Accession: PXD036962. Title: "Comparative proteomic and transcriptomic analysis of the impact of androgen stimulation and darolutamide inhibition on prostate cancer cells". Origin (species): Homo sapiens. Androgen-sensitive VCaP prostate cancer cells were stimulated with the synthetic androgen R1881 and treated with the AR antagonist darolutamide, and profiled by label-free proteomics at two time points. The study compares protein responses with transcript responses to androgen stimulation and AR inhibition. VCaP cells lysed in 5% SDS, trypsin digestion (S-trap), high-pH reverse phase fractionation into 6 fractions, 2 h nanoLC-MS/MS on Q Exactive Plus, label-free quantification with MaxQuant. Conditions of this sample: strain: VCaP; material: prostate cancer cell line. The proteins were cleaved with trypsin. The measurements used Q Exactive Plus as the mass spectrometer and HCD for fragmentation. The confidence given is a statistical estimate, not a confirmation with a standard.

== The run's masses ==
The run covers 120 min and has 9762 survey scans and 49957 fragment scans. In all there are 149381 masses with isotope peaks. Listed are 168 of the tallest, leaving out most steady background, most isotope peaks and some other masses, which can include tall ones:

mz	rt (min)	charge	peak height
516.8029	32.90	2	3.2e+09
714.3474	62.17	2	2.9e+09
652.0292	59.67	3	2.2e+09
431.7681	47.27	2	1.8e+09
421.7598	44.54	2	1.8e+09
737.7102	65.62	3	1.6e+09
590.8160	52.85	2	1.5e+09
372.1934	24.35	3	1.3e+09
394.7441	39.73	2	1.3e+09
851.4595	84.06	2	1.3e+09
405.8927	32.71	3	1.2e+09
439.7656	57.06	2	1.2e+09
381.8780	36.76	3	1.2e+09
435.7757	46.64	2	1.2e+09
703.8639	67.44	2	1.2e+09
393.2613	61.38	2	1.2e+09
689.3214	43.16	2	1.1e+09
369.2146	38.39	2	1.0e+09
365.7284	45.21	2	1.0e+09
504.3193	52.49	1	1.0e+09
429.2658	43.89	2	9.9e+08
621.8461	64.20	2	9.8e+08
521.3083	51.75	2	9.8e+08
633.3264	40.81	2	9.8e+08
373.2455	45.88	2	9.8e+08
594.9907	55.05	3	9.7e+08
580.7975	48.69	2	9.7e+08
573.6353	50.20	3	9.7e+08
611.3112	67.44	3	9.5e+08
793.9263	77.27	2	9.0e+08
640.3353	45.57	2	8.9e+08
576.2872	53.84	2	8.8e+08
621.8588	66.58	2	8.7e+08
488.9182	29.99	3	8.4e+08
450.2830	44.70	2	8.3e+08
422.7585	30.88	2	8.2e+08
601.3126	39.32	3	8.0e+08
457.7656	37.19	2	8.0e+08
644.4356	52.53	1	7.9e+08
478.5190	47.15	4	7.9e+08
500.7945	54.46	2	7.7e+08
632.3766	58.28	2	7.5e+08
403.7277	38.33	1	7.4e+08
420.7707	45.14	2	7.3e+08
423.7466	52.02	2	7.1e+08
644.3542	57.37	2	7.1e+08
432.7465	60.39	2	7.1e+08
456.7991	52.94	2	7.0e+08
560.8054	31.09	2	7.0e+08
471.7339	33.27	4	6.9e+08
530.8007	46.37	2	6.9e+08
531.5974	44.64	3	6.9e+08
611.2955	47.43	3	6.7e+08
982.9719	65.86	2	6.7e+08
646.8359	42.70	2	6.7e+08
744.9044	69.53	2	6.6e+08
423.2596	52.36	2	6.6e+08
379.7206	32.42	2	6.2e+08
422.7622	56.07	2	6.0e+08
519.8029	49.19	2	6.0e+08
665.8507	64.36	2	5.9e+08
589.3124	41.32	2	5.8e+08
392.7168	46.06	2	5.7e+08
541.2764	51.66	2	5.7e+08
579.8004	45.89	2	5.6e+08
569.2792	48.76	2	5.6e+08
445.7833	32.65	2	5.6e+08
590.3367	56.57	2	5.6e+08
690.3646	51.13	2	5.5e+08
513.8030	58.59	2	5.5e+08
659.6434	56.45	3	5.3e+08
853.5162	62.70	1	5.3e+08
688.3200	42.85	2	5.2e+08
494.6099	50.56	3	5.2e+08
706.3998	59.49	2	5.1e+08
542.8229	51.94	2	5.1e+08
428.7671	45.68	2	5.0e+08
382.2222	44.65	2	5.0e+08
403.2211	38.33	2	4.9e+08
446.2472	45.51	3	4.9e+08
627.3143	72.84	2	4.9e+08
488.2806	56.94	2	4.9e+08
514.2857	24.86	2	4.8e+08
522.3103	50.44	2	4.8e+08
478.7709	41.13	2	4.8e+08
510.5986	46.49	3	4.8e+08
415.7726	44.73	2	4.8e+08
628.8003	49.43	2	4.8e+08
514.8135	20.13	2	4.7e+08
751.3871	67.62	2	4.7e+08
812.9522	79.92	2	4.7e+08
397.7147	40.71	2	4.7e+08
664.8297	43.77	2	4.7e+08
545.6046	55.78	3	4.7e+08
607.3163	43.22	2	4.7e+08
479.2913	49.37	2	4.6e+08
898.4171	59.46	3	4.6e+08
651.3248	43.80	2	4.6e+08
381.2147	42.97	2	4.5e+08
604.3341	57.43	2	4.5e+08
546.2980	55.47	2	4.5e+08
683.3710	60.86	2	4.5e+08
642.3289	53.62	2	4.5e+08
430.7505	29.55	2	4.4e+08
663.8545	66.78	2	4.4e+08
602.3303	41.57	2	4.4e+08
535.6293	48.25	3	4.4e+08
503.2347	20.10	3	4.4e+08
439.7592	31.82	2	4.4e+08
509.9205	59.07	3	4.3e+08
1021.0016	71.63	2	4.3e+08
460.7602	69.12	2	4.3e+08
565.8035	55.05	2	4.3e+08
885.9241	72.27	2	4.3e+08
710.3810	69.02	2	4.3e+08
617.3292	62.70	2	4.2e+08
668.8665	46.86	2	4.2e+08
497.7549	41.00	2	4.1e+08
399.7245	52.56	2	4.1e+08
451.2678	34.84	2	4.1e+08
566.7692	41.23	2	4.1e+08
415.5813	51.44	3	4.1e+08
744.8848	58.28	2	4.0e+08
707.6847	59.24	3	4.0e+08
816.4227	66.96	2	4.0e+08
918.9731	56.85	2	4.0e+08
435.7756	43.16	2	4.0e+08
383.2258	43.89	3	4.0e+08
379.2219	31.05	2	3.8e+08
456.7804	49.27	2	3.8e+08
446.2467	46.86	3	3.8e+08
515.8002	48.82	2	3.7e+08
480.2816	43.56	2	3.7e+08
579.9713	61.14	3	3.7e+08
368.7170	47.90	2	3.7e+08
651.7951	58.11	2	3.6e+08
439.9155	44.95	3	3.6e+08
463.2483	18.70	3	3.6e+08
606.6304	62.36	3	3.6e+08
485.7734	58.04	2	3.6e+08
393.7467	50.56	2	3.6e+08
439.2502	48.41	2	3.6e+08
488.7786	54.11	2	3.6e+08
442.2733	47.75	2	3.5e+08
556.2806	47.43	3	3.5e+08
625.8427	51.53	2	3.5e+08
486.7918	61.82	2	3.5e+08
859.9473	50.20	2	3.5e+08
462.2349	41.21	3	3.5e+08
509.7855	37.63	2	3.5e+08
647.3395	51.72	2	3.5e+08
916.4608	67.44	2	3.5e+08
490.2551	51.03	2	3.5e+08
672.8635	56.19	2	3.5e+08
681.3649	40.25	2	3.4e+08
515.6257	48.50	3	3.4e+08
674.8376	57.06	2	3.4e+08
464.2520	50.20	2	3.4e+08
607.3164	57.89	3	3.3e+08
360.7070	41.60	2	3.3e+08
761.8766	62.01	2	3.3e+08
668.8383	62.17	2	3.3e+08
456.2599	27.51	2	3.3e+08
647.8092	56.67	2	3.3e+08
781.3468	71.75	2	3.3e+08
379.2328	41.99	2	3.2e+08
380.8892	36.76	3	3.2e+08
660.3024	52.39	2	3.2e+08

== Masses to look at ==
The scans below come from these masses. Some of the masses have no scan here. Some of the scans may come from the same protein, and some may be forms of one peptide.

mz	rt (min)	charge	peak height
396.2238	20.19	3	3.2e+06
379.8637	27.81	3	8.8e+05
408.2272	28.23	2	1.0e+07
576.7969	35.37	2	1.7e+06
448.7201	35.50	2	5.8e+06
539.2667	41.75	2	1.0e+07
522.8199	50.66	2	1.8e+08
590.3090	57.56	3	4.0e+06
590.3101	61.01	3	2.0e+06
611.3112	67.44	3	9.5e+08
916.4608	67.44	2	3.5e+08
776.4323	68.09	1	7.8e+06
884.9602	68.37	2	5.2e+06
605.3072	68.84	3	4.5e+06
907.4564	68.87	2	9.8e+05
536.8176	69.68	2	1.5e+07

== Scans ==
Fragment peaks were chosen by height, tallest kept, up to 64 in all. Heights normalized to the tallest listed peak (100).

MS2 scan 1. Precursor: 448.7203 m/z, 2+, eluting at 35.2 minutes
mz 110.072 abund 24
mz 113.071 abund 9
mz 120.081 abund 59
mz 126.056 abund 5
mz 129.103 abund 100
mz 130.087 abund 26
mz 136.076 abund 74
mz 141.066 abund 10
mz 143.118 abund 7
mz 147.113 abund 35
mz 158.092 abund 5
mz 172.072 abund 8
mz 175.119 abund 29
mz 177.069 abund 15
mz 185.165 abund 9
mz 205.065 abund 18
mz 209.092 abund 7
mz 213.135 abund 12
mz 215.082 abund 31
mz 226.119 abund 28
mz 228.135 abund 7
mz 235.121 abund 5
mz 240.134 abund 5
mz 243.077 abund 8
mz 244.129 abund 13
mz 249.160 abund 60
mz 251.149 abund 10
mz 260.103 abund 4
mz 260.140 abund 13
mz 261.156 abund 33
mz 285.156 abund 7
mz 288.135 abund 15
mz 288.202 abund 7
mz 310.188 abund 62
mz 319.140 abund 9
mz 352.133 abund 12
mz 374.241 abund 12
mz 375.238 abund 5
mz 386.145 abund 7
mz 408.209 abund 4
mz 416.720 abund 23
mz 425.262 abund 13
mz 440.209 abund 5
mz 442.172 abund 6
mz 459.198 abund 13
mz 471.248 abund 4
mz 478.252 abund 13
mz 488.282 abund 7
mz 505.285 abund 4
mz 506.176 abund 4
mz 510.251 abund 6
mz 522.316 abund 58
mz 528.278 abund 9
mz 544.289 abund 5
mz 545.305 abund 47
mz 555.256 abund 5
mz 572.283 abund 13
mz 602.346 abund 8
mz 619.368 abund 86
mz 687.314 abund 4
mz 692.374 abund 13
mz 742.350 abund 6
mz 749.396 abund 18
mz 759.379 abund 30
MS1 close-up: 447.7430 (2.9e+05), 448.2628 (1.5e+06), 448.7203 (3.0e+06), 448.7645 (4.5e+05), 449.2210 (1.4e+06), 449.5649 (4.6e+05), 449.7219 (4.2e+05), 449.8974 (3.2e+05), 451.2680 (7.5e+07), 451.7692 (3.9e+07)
Suggested sequence: M(+15.99)GFGNLNK (99%)
Peak annotations: 120.081 = imm F | 129.103 = y1-H2O | 130.087 = y1-NH3 | 141.066 = b2-CH4SO | 147.113 = y1 | 177.069 = a2 | 205.065 = b2 | 244.129 = y2-NH3 | 261.156 = y2 | 285.156 = int(GNL) | 288.135 = b3-CH4SO | 319.140 = int(FGN) | 352.133 = b3 | 374.241 = y3 | 416.720 = precursor-CH4SO^2 | 440.209 = precursor-NH3^2 | 459.198 = b5-CH4SO | 488.282 = y4 | 506.176 = b5-NH3 | 528.278 = y5-NH3 | 545.305 = y5 | 572.283 = b6-CH4SO | 692.374 = y6 | 749.396 = y7

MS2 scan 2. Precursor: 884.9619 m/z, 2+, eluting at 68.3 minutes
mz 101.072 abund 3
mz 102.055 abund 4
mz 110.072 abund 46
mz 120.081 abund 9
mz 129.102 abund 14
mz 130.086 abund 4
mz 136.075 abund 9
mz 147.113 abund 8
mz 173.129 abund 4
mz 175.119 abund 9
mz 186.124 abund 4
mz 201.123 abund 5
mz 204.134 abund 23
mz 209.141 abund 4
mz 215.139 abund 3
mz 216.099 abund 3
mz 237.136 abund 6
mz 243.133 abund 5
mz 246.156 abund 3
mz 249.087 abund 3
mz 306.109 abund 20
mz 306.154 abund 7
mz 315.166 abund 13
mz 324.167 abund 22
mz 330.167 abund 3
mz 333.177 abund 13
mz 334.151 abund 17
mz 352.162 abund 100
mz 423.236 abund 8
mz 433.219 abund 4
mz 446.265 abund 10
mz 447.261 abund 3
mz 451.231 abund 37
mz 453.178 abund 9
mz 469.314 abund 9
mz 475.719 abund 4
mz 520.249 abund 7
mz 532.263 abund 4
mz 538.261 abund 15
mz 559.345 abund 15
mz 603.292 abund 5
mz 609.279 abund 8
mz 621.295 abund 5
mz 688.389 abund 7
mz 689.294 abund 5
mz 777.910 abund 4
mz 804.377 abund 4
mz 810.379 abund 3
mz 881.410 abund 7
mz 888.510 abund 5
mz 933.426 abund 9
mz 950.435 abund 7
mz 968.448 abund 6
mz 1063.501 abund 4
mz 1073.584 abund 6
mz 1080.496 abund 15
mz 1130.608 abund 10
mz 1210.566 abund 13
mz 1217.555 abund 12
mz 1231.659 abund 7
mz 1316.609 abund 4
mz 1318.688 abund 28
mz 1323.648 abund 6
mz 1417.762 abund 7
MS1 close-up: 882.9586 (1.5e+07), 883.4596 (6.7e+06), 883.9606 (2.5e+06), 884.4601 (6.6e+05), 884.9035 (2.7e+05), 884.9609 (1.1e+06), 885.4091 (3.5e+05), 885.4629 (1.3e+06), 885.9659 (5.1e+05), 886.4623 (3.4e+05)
Suggested sequence: (+27.99)-VSHVSTGGGASLELLEGK (70%) / VS(+27.99)HVSTGGGASLELLEGK (20%) / another sequence or form (10%)
Same sequence; the site is what is uncertain.
Peak annotations under the best match: 102.055 = imm E | 110.072 = imm H | 129.102 = y1-H2O | 130.086 = y1-NH3 | 147.113 = y1 | 173.129 = int(SL-CO) | 186.124 = y2-H2O | 201.123 = int(SL) | 204.134 = y2 | 209.141 = int(HV-CO) | 215.139 = int(LE-CO) | 216.099 = int(TGG) | 237.136 = int(HV) | 243.133 = int(LE) | 315.166 = y3-H2O | 324.167 = a3 | 330.167 = int(SLE) | 333.177 = y3 | 334.151 = b3-H2O | 352.162 = b3 | 423.236 = a4 | 433.219 = b4-H2O | 446.265 = y4 | 451.231 = b4 | 475.719 = b11-H2O^2 | 520.249 = b5-H2O | 532.263 = b12-H2O^2 | 538.261 = b5 | 559.345 = y5 | 621.295 = b6-H2O | 688.389 = y6 | 777.910 = y16^2 | 810.379 = b9 | 881.410 = b10 | 888.510 = y8 | 950.435 = b11-H2O | 968.448 = b11 | 1073.584 = y11 | 1130.608 = y12 | 1210.566 = b13 | 1231.659 = y13 | 1318.688 = y14 | 1323.648 = b14 | 1417.762 = y15

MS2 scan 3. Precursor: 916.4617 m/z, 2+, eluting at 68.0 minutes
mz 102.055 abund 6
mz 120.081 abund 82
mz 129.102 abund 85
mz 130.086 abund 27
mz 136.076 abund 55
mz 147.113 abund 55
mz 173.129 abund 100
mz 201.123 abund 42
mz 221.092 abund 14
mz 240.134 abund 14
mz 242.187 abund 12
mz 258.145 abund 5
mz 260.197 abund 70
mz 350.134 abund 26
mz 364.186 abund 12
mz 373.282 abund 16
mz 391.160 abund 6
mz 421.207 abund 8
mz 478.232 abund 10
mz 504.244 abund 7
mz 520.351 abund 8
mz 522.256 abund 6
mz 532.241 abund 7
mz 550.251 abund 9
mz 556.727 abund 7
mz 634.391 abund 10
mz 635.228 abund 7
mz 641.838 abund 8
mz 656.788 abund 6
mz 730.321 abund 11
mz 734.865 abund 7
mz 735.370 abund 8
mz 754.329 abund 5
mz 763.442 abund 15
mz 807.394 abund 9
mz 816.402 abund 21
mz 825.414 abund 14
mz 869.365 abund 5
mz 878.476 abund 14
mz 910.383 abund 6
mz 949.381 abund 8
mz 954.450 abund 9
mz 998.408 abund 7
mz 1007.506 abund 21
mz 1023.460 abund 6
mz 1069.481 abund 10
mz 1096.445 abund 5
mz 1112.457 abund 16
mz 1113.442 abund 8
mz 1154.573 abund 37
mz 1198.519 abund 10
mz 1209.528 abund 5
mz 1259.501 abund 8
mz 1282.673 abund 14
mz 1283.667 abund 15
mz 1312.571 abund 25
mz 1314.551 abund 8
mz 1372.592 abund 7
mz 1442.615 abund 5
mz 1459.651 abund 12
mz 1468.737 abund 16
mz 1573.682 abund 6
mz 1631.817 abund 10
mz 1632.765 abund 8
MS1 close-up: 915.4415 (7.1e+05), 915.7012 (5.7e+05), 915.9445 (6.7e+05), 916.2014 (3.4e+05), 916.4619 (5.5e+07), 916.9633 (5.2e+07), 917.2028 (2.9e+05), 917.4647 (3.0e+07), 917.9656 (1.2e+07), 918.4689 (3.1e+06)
Suggested sequence: SIYGEKFEDENFILK (99%)
Peak annotations: 102.055 = imm E | 120.081 = imm F | 129.102 = y1-H2O | 130.086 = y1-NH3 | 136.076 = imm Y | 147.113 = y1 | 173.129 = a2 | 201.123 = b2 | 221.092 = int(YG) | 240.134 = int(EK-H2O) | 242.187 = y2-H2O | 258.145 = int(EK) | 260.197 = y2 | 350.134 = int(YGE) | 364.186 = b3 | 373.282 = y3 | 391.160 = int(ENF) | 421.207 = b4 | 478.232 = int(YGEK) | 504.244 = int(ENFI) | 520.351 = y4 | 522.256 = a5 | 532.241 = b5-H2O | 550.251 = b5 | 634.391 = y5 | 641.838 = y10^2 | 656.788 = b11^2 | 730.321 = b12^2 | 734.865 = y12^2 | 735.370 = y12^2 M+1 | 763.442 = y6 | 807.394 = b7-H2O | 816.402 = y13^2 | 825.414 = b7 | 954.450 = b8 | 1007.506 = y8 | 1069.481 = b9 | 1154.573 = y9 | 1198.519 = b10 | 1282.673 = y10 | 1283.667 = y10 M+1 | 1312.571 = b11 | 1442.615 = b12-NH3 | 1459.651 = b12 | 1468.737 = y12

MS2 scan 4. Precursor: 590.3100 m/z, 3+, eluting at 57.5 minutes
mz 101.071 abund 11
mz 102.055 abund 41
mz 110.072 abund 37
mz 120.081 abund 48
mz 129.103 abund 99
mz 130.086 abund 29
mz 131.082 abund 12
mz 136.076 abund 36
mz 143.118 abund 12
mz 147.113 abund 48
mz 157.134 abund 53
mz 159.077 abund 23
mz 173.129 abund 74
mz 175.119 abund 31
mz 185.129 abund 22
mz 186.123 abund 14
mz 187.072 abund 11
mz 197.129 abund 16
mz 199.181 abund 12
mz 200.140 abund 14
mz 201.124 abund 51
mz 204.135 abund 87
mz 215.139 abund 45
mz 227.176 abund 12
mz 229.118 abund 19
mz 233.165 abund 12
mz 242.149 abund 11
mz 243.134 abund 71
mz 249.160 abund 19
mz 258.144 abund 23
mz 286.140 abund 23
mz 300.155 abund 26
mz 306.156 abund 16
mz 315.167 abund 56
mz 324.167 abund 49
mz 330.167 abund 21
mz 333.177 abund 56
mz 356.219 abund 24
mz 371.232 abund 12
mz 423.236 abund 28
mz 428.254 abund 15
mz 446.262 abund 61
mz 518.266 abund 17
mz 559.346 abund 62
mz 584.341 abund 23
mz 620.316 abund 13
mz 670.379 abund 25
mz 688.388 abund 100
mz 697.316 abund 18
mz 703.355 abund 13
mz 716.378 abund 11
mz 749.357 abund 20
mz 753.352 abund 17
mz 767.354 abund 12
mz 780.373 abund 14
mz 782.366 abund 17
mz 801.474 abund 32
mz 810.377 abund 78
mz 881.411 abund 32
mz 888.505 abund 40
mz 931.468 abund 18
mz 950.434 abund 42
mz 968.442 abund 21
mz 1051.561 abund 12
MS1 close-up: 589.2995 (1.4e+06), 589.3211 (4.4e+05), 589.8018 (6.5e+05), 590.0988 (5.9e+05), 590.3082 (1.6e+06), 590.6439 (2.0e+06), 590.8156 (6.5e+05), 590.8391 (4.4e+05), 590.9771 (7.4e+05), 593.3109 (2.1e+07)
Suggested sequence: VSHVS(+27.99)TGGGASLELLEGK (60%) / VSHVST(+27.99)GGGASLELLEGK (30%)
Same sequence; the site is what is uncertain.
Peak annotations under the best match: 102.055 = imm E | 110.072 = imm H | 129.103 = y1-H2O | 130.086 = y1-NH3 | 131.082 = int(TG-CO) | 147.113 = y1 | 159.077 = int(TG) | 173.129 = int(SL-CO) | 186.123 = y2-H2O | 187.072 = int(EG) | 199.181 = int(LL-CO) | 201.124 = int(SL) | 204.135 = y2 | 215.139 = int(LE-CO) | 227.176 = int(LL) | 243.134 = int(LE) | 300.155 = int(LEG) | 306.156 = b3-H2O | 315.167 = y3-H2O | 324.167 = b3 | 330.167 = int(SLE) | 333.177 = y3 | 356.219 = int(LEL) | 423.236 = b4 | 428.254 = y4-H2O | 446.262 = y4 | 559.346 = y5 | 670.379 = y6-H2O | 688.388 = y6 | 753.352 = b8 | 801.474 = y7 | 810.377 = b9 | 881.411 = b10 | 888.505 = y8 | 950.434 = b11-H2O | 968.442 = b11

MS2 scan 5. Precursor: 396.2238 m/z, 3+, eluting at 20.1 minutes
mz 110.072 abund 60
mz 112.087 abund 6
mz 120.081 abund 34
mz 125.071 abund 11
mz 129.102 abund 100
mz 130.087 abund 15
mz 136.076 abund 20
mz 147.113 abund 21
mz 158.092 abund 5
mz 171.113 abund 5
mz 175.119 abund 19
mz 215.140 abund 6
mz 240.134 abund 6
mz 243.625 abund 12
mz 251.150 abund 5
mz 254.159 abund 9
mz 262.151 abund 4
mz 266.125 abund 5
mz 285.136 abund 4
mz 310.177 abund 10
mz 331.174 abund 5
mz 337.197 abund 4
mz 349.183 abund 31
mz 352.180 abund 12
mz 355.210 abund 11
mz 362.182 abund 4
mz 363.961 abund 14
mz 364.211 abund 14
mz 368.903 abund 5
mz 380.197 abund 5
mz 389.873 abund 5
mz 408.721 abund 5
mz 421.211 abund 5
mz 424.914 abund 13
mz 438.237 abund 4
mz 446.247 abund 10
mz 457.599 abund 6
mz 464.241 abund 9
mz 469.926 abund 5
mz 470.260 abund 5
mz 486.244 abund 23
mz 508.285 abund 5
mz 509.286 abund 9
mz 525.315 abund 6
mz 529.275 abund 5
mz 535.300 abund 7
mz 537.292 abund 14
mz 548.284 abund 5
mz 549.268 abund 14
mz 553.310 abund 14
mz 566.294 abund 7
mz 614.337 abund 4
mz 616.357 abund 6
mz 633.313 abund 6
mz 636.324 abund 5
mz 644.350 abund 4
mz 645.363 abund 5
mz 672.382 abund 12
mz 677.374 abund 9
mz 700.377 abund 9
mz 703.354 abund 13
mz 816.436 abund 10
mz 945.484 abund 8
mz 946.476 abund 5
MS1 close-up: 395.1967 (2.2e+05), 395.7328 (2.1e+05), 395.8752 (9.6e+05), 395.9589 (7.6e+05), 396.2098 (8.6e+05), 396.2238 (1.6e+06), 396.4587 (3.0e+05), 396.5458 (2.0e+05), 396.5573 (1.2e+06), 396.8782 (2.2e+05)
Suggested sequence: IKELHQQYK (99%)
Peak annotations: 110.072 = imm H | 129.102 = y1-H2O | 130.087 = y1-NH3 | 136.076 = imm Y | 147.113 = y1 | 310.177 = y2 | 352.180 = y5^2 | 362.182 = int(ELH-H2O) | 380.197 = int(ELH) | 408.721 = y6^2 | 421.211 = y3-NH3 | 438.237 = y3 | 464.241 = y7-H2O^2 | 508.285 = int(KELH) | 537.292 = y8^2 | 548.284 = y4-H2O | 549.268 = y4-NH3 | 566.294 = y4 | 703.354 = y5 | 816.436 = y6 | 945.484 = y7

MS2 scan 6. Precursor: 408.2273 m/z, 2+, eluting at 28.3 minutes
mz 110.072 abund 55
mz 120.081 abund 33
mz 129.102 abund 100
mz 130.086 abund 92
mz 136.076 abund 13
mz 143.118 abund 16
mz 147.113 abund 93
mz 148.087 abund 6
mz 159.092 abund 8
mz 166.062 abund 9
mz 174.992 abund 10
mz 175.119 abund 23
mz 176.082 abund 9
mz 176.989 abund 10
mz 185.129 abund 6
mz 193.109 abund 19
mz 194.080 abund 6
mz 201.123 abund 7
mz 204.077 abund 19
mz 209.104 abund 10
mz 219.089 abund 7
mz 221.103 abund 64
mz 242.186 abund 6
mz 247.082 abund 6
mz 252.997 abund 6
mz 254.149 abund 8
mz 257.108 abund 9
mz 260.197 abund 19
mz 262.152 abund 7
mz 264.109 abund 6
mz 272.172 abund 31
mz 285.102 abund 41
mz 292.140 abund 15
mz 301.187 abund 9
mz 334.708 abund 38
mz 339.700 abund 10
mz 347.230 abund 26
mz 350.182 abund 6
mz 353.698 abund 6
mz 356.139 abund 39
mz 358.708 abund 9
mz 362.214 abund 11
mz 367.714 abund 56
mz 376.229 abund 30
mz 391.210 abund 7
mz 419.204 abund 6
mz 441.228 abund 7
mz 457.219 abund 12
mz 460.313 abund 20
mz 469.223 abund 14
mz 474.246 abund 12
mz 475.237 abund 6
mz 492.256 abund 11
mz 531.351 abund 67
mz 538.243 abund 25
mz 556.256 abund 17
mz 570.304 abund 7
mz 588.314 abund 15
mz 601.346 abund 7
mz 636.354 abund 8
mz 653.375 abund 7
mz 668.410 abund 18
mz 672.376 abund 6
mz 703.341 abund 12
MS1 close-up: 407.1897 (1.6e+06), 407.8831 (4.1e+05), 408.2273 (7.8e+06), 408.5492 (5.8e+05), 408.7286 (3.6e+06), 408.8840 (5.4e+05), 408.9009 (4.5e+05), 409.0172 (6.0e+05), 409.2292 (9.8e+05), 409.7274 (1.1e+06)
Suggested sequence: M(+15.99)HALSLK (99%)
Peak annotations: 110.072 = imm H | 129.102 = y1-H2O | 130.086 = y1-NH3 | 147.113 = y1 | 185.129 = int(AL) | 201.123 = int(LS) | 209.104 = int(HA) | 221.103 = b2-CH4SO | 242.186 = y2-H2O | 257.108 = a2 | 260.197 = y2 | 285.102 = b2 | 292.140 = b3-CH4SO | 334.708 = y6^2 | 347.230 = y3 | 356.139 = b3 | 376.229 = precursor-CH4SO^2 | 441.228 = a4 | 460.313 = y4 | 469.223 = b4 | 492.256 = b5-CH4SO | 531.351 = y5 | 538.243 = b5-H2O | 556.256 = b5 | 668.410 = y6

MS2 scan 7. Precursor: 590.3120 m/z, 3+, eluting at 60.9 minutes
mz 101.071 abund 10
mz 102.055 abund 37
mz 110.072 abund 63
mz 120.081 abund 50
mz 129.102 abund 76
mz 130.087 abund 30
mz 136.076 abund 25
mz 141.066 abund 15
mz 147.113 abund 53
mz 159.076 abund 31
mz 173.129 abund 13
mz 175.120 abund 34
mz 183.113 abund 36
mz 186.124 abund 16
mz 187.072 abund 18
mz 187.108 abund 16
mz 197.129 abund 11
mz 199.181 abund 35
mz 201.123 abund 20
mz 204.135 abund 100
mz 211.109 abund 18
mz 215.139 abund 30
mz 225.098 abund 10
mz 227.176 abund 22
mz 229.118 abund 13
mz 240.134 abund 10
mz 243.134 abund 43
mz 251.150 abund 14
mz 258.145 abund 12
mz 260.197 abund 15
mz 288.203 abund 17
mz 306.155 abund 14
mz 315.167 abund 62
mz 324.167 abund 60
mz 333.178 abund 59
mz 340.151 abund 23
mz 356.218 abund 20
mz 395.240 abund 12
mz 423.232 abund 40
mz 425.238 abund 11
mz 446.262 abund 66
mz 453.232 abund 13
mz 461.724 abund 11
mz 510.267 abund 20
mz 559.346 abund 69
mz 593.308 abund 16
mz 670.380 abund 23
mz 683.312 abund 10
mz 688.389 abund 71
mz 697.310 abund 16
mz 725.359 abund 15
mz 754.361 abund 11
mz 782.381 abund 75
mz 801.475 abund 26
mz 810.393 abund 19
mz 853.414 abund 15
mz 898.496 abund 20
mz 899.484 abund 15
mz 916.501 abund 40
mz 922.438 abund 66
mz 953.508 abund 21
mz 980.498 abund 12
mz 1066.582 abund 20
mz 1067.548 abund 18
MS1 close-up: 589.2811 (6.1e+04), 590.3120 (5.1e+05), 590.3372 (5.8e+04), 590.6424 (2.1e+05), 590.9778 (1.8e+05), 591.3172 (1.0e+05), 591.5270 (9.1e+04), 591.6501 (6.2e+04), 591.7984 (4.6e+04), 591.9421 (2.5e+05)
Suggested sequence: VSHVSTGGGAS(+27.99)LELLEGK (90%)
Peak annotations: 102.055 = imm E | 110.072 = imm H | 129.102 = y1-H2O | 130.087 = y1-NH3 | 141.066 = int(TG-H2O) | 147.113 = y1 | 159.076 = int(TG) | 186.124 = y2-H2O | 187.072 = int(AS(+27.99)) | 187.108 = b2 | 199.181 = int(LL-CO) | 201.123 = int(S(+27.99)L-CO) | 204.135 = y2 | 211.109 = int(S(+27.99)L-H2O) | 215.139 = int(LE-CO) | 225.098 = int(SH) | 227.176 = int(LL) | 229.118 = int(S(+27.99)L) | 243.134 = int(LE) | 306.155 = b3-H2O | 315.167 = y3-H2O | 324.167 = b3 | 333.178 = y3 | 356.218 = int(LEL) | 395.240 = a4 | 423.232 = b4 | 446.262 = y4 | 510.267 = b5 | 559.346 = y5 | 593.308 = b6-H2O | 670.380 = y6-H2O | 688.389 = y6 | 725.359 = b8 | 782.381 = b9 | 801.475 = y7 | 853.414 = b10 | 898.496 = y8-H2O | 916.501 = y8

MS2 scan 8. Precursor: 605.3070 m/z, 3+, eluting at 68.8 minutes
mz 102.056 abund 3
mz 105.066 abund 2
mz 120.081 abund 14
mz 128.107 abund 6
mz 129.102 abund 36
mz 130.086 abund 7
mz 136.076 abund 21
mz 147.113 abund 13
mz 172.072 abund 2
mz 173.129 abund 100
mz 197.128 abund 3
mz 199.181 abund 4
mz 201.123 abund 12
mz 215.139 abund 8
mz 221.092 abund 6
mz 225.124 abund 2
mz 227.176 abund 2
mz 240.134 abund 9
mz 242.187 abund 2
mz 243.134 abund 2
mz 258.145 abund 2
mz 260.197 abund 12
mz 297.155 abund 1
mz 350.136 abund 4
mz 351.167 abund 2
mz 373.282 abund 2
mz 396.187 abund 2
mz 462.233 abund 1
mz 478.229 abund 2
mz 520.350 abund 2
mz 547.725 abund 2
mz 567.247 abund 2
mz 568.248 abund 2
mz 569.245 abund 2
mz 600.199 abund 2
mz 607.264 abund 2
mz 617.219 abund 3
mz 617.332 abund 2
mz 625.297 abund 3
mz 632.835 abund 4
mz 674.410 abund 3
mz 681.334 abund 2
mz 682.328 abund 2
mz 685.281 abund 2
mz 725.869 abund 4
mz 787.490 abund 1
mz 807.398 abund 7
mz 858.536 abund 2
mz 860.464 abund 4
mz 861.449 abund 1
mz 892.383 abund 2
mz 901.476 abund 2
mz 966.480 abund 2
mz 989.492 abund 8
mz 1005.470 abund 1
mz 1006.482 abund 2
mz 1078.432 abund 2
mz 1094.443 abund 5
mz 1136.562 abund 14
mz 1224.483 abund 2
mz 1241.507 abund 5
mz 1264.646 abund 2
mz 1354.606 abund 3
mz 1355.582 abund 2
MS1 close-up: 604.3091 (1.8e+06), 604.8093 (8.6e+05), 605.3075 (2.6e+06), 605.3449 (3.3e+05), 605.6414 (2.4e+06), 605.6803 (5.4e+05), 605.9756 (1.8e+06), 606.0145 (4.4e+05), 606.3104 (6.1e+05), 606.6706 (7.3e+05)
Relative to scan 3, the neutral mass is about 18.01 Da lighter. The peaks in common include that scan's b2, y1, y2, y3 and y4. Shifted by that mass, divided by the ion's charge: scan 3's y8 to 989.492, y9 to 1136.562, y10^2 to 632.835, y12^2 to 725.869, y13^2 to 807.398.
Suggested sequence: SIYGEKFED(-18.01)ENFILK (70%) / SIYGEKFEDE(-18.01)NFILK (15%) / SIYGEKFE(-18.01)DENFILK (5%)
Same sequence; the site is what is uncertain.
Peak annotations under the best match: 102.056 = imm E | 120.081 = imm F | 129.102 = y1-H2O | 130.086 = y1-NH3 | 136.076 = imm Y | 147.113 = y1 | 173.129 = a2 | 199.181 = int(IL-CO) | 201.123 = b2 | 221.092 = int(YG) | 227.176 = int(IL) | 240.134 = int(EK-H2O) | 242.187 = y2-H2O | 258.145 = int(EK) | 260.197 = y2 | 350.136 = int(YGE) | 373.282 = y3 | 462.233 = int(GEKF) | 478.229 = int(YGEK) | 520.350 = y4 | 632.835 = y10^2 | 725.869 = y12^2 | 807.398 = y13^2 | 989.492 = y8 | 1136.562 = y9

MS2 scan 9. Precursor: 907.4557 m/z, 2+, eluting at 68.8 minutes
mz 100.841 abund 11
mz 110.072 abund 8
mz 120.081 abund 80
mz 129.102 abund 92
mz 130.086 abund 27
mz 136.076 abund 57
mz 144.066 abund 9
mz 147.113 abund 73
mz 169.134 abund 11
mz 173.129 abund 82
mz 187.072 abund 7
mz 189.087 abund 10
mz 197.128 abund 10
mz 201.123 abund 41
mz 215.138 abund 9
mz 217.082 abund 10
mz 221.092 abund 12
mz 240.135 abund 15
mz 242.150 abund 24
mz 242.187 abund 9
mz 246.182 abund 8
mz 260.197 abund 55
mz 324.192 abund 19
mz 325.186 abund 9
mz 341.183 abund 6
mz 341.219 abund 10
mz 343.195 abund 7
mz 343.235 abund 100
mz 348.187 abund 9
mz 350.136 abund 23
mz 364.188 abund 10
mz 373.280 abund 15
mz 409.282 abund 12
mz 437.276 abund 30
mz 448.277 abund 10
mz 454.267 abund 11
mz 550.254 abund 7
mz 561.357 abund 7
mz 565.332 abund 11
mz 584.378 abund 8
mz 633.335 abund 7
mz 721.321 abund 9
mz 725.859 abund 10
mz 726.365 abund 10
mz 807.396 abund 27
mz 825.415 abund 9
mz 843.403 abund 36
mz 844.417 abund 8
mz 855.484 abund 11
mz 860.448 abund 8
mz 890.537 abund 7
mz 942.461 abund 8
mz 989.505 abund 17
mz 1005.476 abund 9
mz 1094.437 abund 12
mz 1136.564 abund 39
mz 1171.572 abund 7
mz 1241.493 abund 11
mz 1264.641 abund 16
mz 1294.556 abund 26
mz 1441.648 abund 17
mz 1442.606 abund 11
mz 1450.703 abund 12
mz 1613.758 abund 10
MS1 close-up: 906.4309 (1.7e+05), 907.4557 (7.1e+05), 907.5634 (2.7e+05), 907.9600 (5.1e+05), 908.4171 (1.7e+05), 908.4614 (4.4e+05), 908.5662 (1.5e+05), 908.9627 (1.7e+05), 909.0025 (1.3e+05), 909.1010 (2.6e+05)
Against scan 3, this peptide measures about 18.01 Da lighter. Recurring here: that scan's b2, b3, b5, b7, y1, y2 and y3. Moved by the same mass, divided by the ion's charge: that scan's b11 to 1294.556, b12 to 1441.648, b12^2 to 721.321, y8 to 989.505, y9 to 1136.564.
Suggested sequence: SIYGEKFED(-18.01)ENFILK (70%) / SIYGEKFEDE(-18.01)NFILK (15%) / another sequence or form (15%)
Same sequence; the site is what is uncertain.
Peak annotations under the best match: 120.081 = imm F | 129.102 = y1-H2O | 130.086 = y1-NH3 | 136.076 = imm Y | 147.113 = y1 | 173.129 = a2 | 187.072 = int(GE) | 201.123 = b2 | 221.092 = int(YG) | 242.187 = y2-H2O | 260.197 = y2 | 350.136 = int(YGE) | 364.188 = b3 | 373.280 = y3 | 550.254 = b5 | 721.321 = b12^2 | 725.859 = y12^2 | 726.365 = y12^2 M+1 | 807.396 = y13^2 | 825.415 = b7 | 860.448 = y7 | 989.505 = y8 | 1136.564 = y9 | 1264.641 = y10 | 1294.556 = b11 | 1441.648 = b12 | 1450.703 = y12 | 1613.758 = y13

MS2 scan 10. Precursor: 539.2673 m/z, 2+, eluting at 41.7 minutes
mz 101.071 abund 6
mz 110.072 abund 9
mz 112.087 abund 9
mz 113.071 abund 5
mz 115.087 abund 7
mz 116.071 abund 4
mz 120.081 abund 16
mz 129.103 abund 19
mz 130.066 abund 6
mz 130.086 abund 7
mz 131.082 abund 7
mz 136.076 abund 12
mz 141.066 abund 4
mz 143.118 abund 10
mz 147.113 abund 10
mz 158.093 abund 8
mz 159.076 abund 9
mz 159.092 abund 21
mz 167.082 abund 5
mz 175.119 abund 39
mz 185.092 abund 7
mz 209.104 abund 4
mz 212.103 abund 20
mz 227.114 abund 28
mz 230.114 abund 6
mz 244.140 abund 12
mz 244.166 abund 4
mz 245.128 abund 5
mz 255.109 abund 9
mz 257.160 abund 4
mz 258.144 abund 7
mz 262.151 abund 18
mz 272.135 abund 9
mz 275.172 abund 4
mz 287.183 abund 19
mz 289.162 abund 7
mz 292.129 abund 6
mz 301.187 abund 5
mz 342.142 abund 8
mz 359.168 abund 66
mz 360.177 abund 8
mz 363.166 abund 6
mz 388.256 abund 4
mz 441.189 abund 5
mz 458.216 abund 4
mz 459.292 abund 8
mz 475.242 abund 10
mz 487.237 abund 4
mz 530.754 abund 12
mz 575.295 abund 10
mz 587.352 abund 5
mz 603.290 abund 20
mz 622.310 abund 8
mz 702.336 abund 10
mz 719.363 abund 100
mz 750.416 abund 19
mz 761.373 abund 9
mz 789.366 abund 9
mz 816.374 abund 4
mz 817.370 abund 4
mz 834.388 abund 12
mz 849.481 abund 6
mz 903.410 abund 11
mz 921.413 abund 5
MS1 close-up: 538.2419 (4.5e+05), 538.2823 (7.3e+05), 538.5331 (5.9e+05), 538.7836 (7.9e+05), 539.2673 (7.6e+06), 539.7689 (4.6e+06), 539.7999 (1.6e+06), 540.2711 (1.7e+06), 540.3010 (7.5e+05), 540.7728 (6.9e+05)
Suggested sequence: SRDPFWNR (99%)
Peak annotations: 112.087 = imm R-NH3 | 120.081 = imm F | 158.093 = y1-NH3 | 159.092 = imm W | 175.119 = y1 | 227.114 = b2-NH3 | 244.140 = b2 | 245.128 = int(PF) | 272.135 = y2-NH3 | 289.162 = y2 | 342.142 = b3-NH3 | 359.168 = b3 | 458.216 = y3-NH3 | 475.242 = y3 | 487.237 = y7-NH3^2 | 530.754 = precursor-NH3^2 | 575.295 = a5 | 603.290 = b5 | 622.310 = y4 | 702.336 = y5-NH3 | 719.363 = y5 | 761.373 = a6 | 789.366 = b6 | 816.374 = y6-H2O | 817.370 = y6-NH3 | 834.388 = y6 | 903.410 = b7
Apparently also in the isolation window: ASAVYQALQK (2+, m/z 539.80): 147.113 = y1 | 159.076 = b2 | 230.114 = b3 | 275.172 = y2 | 388.256 = y3 | 459.292 = y4 | 587.352 = y5 | 750.416 = y6 | 849.481 = y7

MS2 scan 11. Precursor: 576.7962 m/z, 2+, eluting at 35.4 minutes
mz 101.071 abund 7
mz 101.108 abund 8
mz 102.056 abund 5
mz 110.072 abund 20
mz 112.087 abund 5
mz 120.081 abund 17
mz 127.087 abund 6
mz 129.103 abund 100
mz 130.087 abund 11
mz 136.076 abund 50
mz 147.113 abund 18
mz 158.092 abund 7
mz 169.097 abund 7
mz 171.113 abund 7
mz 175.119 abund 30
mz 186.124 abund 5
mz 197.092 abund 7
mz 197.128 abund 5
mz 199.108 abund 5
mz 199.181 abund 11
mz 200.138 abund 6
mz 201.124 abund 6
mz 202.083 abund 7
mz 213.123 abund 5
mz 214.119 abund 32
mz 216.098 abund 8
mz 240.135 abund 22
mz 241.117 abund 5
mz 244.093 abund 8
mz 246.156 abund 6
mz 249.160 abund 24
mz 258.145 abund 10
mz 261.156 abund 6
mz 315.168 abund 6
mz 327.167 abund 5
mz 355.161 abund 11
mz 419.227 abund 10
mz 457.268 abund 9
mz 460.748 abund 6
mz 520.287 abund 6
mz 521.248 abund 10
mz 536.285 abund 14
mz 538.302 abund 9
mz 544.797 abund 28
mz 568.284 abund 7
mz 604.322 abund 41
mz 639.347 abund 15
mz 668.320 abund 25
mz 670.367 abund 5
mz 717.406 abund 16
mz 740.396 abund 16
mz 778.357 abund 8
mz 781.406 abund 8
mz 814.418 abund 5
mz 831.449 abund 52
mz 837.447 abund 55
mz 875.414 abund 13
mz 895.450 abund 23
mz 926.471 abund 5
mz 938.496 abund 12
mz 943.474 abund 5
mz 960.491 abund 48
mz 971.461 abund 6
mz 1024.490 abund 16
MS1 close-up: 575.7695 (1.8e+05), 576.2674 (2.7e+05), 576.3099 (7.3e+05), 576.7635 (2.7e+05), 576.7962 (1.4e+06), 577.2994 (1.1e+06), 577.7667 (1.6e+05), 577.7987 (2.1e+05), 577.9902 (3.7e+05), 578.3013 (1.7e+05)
Suggested sequence: KENIFQM(+15.99)AR (99%)
Peak annotations: 101.071 = imm Q | 101.108 = a1 | 102.056 = imm E | 112.087 = imm R-NH3 | 120.081 = imm F | 158.092 = y1-NH3 | 175.119 = y1 | 240.135 = b2-H2O | 241.117 = b2-NH3 | 246.156 = y2 | 258.145 = b2 | 355.161 = b3-NH3 | 521.248 = y4 | 544.797 = precursor-CH4SO^2 | 568.284 = precursor-NH3^2 | 604.322 = y5-CH4SO | 668.320 = y5 | 717.406 = y6-CH4SO | 781.406 = y6 | 831.449 = y7-CH4SO | 895.450 = y7 | 960.491 = y8-CH4SO | 1024.490 = y8
Apparently also in the isolation window: VNTPTTTVYR (2+, m/z 576.31): 214.119 = b2 | 315.168 = b3 | 538.302 = y4 | 639.347 = y5 | 740.396 = y6 | 837.447 = y7 | 938.496 = y8

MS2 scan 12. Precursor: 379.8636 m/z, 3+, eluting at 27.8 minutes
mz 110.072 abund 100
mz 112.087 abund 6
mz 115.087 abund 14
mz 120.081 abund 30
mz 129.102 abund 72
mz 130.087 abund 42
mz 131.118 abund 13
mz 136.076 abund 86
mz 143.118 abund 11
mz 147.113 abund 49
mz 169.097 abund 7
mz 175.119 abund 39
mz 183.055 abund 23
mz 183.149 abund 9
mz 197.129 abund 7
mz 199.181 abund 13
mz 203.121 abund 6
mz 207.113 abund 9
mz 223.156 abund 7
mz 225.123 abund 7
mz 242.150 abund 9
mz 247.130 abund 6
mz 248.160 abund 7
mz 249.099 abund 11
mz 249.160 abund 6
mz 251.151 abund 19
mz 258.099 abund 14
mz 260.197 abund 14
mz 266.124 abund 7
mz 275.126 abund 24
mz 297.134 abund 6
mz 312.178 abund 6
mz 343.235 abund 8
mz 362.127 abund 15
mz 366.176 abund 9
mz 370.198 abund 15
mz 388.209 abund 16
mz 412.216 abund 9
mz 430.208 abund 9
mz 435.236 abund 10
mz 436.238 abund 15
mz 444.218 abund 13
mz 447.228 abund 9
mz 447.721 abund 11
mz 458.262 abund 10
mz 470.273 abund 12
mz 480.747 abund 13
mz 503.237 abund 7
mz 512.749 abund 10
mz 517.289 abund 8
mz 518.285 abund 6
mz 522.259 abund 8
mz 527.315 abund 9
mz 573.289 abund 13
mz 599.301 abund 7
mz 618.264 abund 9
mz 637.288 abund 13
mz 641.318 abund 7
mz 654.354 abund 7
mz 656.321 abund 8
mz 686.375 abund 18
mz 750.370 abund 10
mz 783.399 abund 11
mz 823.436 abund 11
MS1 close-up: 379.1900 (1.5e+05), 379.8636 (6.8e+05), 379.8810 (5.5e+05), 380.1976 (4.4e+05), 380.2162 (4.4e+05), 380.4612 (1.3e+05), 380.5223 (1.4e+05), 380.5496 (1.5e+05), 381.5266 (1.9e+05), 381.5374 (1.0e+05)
Suggested sequence: IHHLDDM(+15.99)LK (99%)
Peak annotations: 110.072 = imm H | 129.102 = y1-H2O | 130.087 = y1-NH3 | 147.113 = y1 | 223.156 = a2 | 251.151 = b2 | 260.197 = y2 | 343.235 = y3-CH4SO | 366.176 = b6^2 | 370.198 = b3-H2O | 388.209 = b3 | 412.216 = y7-CH4SO^2 | 444.218 = y7^2 | 458.262 = y4-CH4SO | 480.747 = y8-CH4SO^2 | 503.237 = int(HHLD) | 512.749 = y8^2 | 522.259 = y4 | 573.289 = y5-CH4SO | 637.288 = y5 | 686.375 = y6-CH4SO | 750.370 = y6 | 823.436 = y7-CH4SO

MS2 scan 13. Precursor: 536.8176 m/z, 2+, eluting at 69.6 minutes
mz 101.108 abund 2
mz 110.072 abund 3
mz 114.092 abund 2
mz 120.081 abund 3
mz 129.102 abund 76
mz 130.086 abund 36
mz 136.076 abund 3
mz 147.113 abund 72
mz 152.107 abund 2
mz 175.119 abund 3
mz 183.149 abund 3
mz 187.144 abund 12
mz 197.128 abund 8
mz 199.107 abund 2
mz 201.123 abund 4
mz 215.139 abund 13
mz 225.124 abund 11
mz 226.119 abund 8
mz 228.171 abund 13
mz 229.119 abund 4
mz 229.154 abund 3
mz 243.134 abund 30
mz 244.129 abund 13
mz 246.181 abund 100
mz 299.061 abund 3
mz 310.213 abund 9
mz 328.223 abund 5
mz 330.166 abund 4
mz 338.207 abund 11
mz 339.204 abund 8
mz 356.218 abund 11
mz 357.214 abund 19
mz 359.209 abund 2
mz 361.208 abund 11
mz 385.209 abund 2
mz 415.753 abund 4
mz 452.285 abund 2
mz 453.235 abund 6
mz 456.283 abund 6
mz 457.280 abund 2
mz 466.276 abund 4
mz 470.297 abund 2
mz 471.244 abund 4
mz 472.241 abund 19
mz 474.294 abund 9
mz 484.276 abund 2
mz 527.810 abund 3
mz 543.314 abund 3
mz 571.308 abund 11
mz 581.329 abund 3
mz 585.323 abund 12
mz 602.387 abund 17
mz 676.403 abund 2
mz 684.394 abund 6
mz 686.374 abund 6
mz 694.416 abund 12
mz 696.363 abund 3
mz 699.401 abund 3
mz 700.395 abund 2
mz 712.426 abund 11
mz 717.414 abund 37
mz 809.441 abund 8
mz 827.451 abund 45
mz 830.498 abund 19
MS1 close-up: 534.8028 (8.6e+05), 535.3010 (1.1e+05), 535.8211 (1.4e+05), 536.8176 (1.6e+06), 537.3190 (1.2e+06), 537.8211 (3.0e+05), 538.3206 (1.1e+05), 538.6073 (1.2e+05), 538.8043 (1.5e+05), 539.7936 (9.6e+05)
Suggested sequence: (+27.99)-LTLDKLDVK (90%)
Peak annotations: 101.108 = imm K | 114.092 = a1 | 129.102 = y1-H2O | 130.086 = y1-NH3 | 147.113 = y1 | 201.123 = int(LD-CO) | 215.139 = a2 | 225.124 = b2-H2O | 228.171 = y2-H2O | 229.119 = int(LD) | 229.154 = y2-NH3 | 243.134 = b2 | 244.129 = int(DK) | 246.181 = y2 | 328.223 = a3 | 330.166 = int(TLD) | 338.207 = b3-H2O | 356.218 = b3 | 357.214 = int(LDK) | 359.209 = y6^2 | 361.208 = y3 | 415.753 = y7^2 | 453.235 = b4-H2O | 456.283 = y4-H2O | 466.276 = y8^2 | 470.297 = int(LDKL) | 471.244 = b4 | 472.241 = int(DKLD) | 474.294 = y4 | 527.810 = precursor-H2O^2 | 581.329 = b5-H2O | 602.387 = y5 | 694.416 = b6-H2O | 699.401 = y6-H2O | 700.395 = y6-NH3 | 712.426 = b6 | 717.414 = y6 | 809.441 = b7-H2O | 827.451 = b7 | 830.498 = y7

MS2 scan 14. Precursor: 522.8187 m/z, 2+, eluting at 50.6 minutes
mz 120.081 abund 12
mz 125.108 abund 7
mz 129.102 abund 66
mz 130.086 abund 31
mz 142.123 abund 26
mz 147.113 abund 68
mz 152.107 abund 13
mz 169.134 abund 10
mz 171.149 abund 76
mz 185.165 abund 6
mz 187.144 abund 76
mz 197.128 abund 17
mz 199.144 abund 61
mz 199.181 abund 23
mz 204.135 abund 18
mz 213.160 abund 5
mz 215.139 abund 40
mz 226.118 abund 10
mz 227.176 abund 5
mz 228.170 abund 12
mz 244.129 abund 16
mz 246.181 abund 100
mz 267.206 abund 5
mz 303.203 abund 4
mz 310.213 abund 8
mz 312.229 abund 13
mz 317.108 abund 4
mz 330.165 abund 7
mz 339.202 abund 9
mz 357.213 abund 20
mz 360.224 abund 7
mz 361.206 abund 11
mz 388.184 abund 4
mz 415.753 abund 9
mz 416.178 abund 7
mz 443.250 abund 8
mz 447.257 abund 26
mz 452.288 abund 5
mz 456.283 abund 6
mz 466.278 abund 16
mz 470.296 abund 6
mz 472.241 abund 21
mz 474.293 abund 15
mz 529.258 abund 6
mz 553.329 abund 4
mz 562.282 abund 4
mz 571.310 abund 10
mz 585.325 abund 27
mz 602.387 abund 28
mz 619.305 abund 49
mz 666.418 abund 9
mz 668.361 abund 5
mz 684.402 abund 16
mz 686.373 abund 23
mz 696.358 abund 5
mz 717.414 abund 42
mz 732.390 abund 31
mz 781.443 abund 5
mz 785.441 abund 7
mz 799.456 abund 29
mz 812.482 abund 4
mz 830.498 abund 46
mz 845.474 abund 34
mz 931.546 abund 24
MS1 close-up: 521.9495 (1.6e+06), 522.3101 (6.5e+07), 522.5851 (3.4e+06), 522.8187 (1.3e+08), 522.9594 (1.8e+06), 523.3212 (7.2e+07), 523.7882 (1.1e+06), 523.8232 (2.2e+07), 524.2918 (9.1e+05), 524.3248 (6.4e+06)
Relative to scan 13, the neutral mass is about 28.00 Da lighter. Recurring here: that scan's y2, y3, y4, y5, y6, y7, y7^2 and y8^2. Shifted by that mass: that scan's b2 to 215.139, b4 to 443.250, b7 to 799.456.
Suggested sequence: LTLDKLDVK (99%)
Peak annotations: 129.102 = y1-H2O | 130.086 = y1-NH3 | 147.113 = y1 | 187.144 = a2 | 197.128 = b2-H2O | 215.139 = b2 | 228.170 = y2-H2O | 244.129 = int(DK) | 246.181 = y2 | 310.213 = b3-H2O | 330.165 = int(TLD) | 357.213 = int(LDK) | 361.206 = y3 | 415.753 = y7^2 | 443.250 = b4 | 456.283 = y4-H2O | 466.278 = y8^2 | 470.296 = int(LDKL) | 472.241 = int(DKLD) | 474.293 = y4 | 553.329 = b5-H2O | 602.387 = y5 | 666.418 = b6-H2O | 717.414 = y6 | 781.443 = b7-H2O | 799.456 = b7 | 812.482 = y7-H2O | 830.498 = y7 | 931.546 = y8
Apparently also in the isolation window: VVLIGDSGVGK (2+, m/z 522.31): 199.144 = b2 | 204.135 = y2 | 303.203 = y3 | 312.229 = b3 | 360.224 = y4 | 447.257 = y5 | 562.282 = y6 | 619.305 = y7 | 732.390 = y8 | 845.474 = y9

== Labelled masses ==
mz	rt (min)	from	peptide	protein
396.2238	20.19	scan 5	IKELHQQYK	KDM1A
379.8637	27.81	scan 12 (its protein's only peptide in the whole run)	IHHLDDM(+15.99)LK	TUFT1 (rests on one peptide)
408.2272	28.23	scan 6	M(+15.99)HALSLK	NUP155
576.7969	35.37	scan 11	KENIFQM(+15.99)AR	SNX27
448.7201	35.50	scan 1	M(+15.99)GFGNLNK	KDM1A
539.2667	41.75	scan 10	SRDPFWNR	NUP155
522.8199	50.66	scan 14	LTLDKLDVK	PGK1
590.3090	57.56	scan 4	VSHVS(+27.99)TGGGASLELLEGK (site uncertain)	PGK1 (or a close relative)
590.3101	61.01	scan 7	VSHVSTGGGAS(+27.99)LELLEGK	PGK1 (or a close relative)
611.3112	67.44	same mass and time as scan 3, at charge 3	SIYGEKFEDENFILK	PPIA
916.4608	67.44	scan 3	SIYGEKFEDENFILK	PPIA
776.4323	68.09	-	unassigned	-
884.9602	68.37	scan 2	(+27.99)-VSHVSTGGGASLELLEGK (site uncertain)	PGK1 (or a close relative)
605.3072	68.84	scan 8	SIYGEKFED(-18.01)ENFILK (site uncertain)	PPIA
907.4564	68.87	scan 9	SIYGEKFED(-18.01)ENFILK (site uncertain)	PPIA
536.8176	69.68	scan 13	(+27.99)-LTLDKLDVK	PGK1

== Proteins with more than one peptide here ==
- Scans 1 and 5: 2 peptides of Lysine-specific histone demethylase 1A (KDM1A, O60341). These scans cover residues 455-463 and 654-661 of its 852 residues.
- Scans 2, 4, 7, 13 and 14: 2 peptides of Phosphoglycerate kinase 1 (PGK1, P00558). These scans cover residues 7-15 and 389-406 of its 417 residues. 1 of the peptides could also come from a close relative.
- Scans 6 and 10: 2 peptides of Nuclear pore complex protein Nup155 (NUP155, O75694). These scans cover residues 1241-1247 and 1309-1316 of its 1391 residues.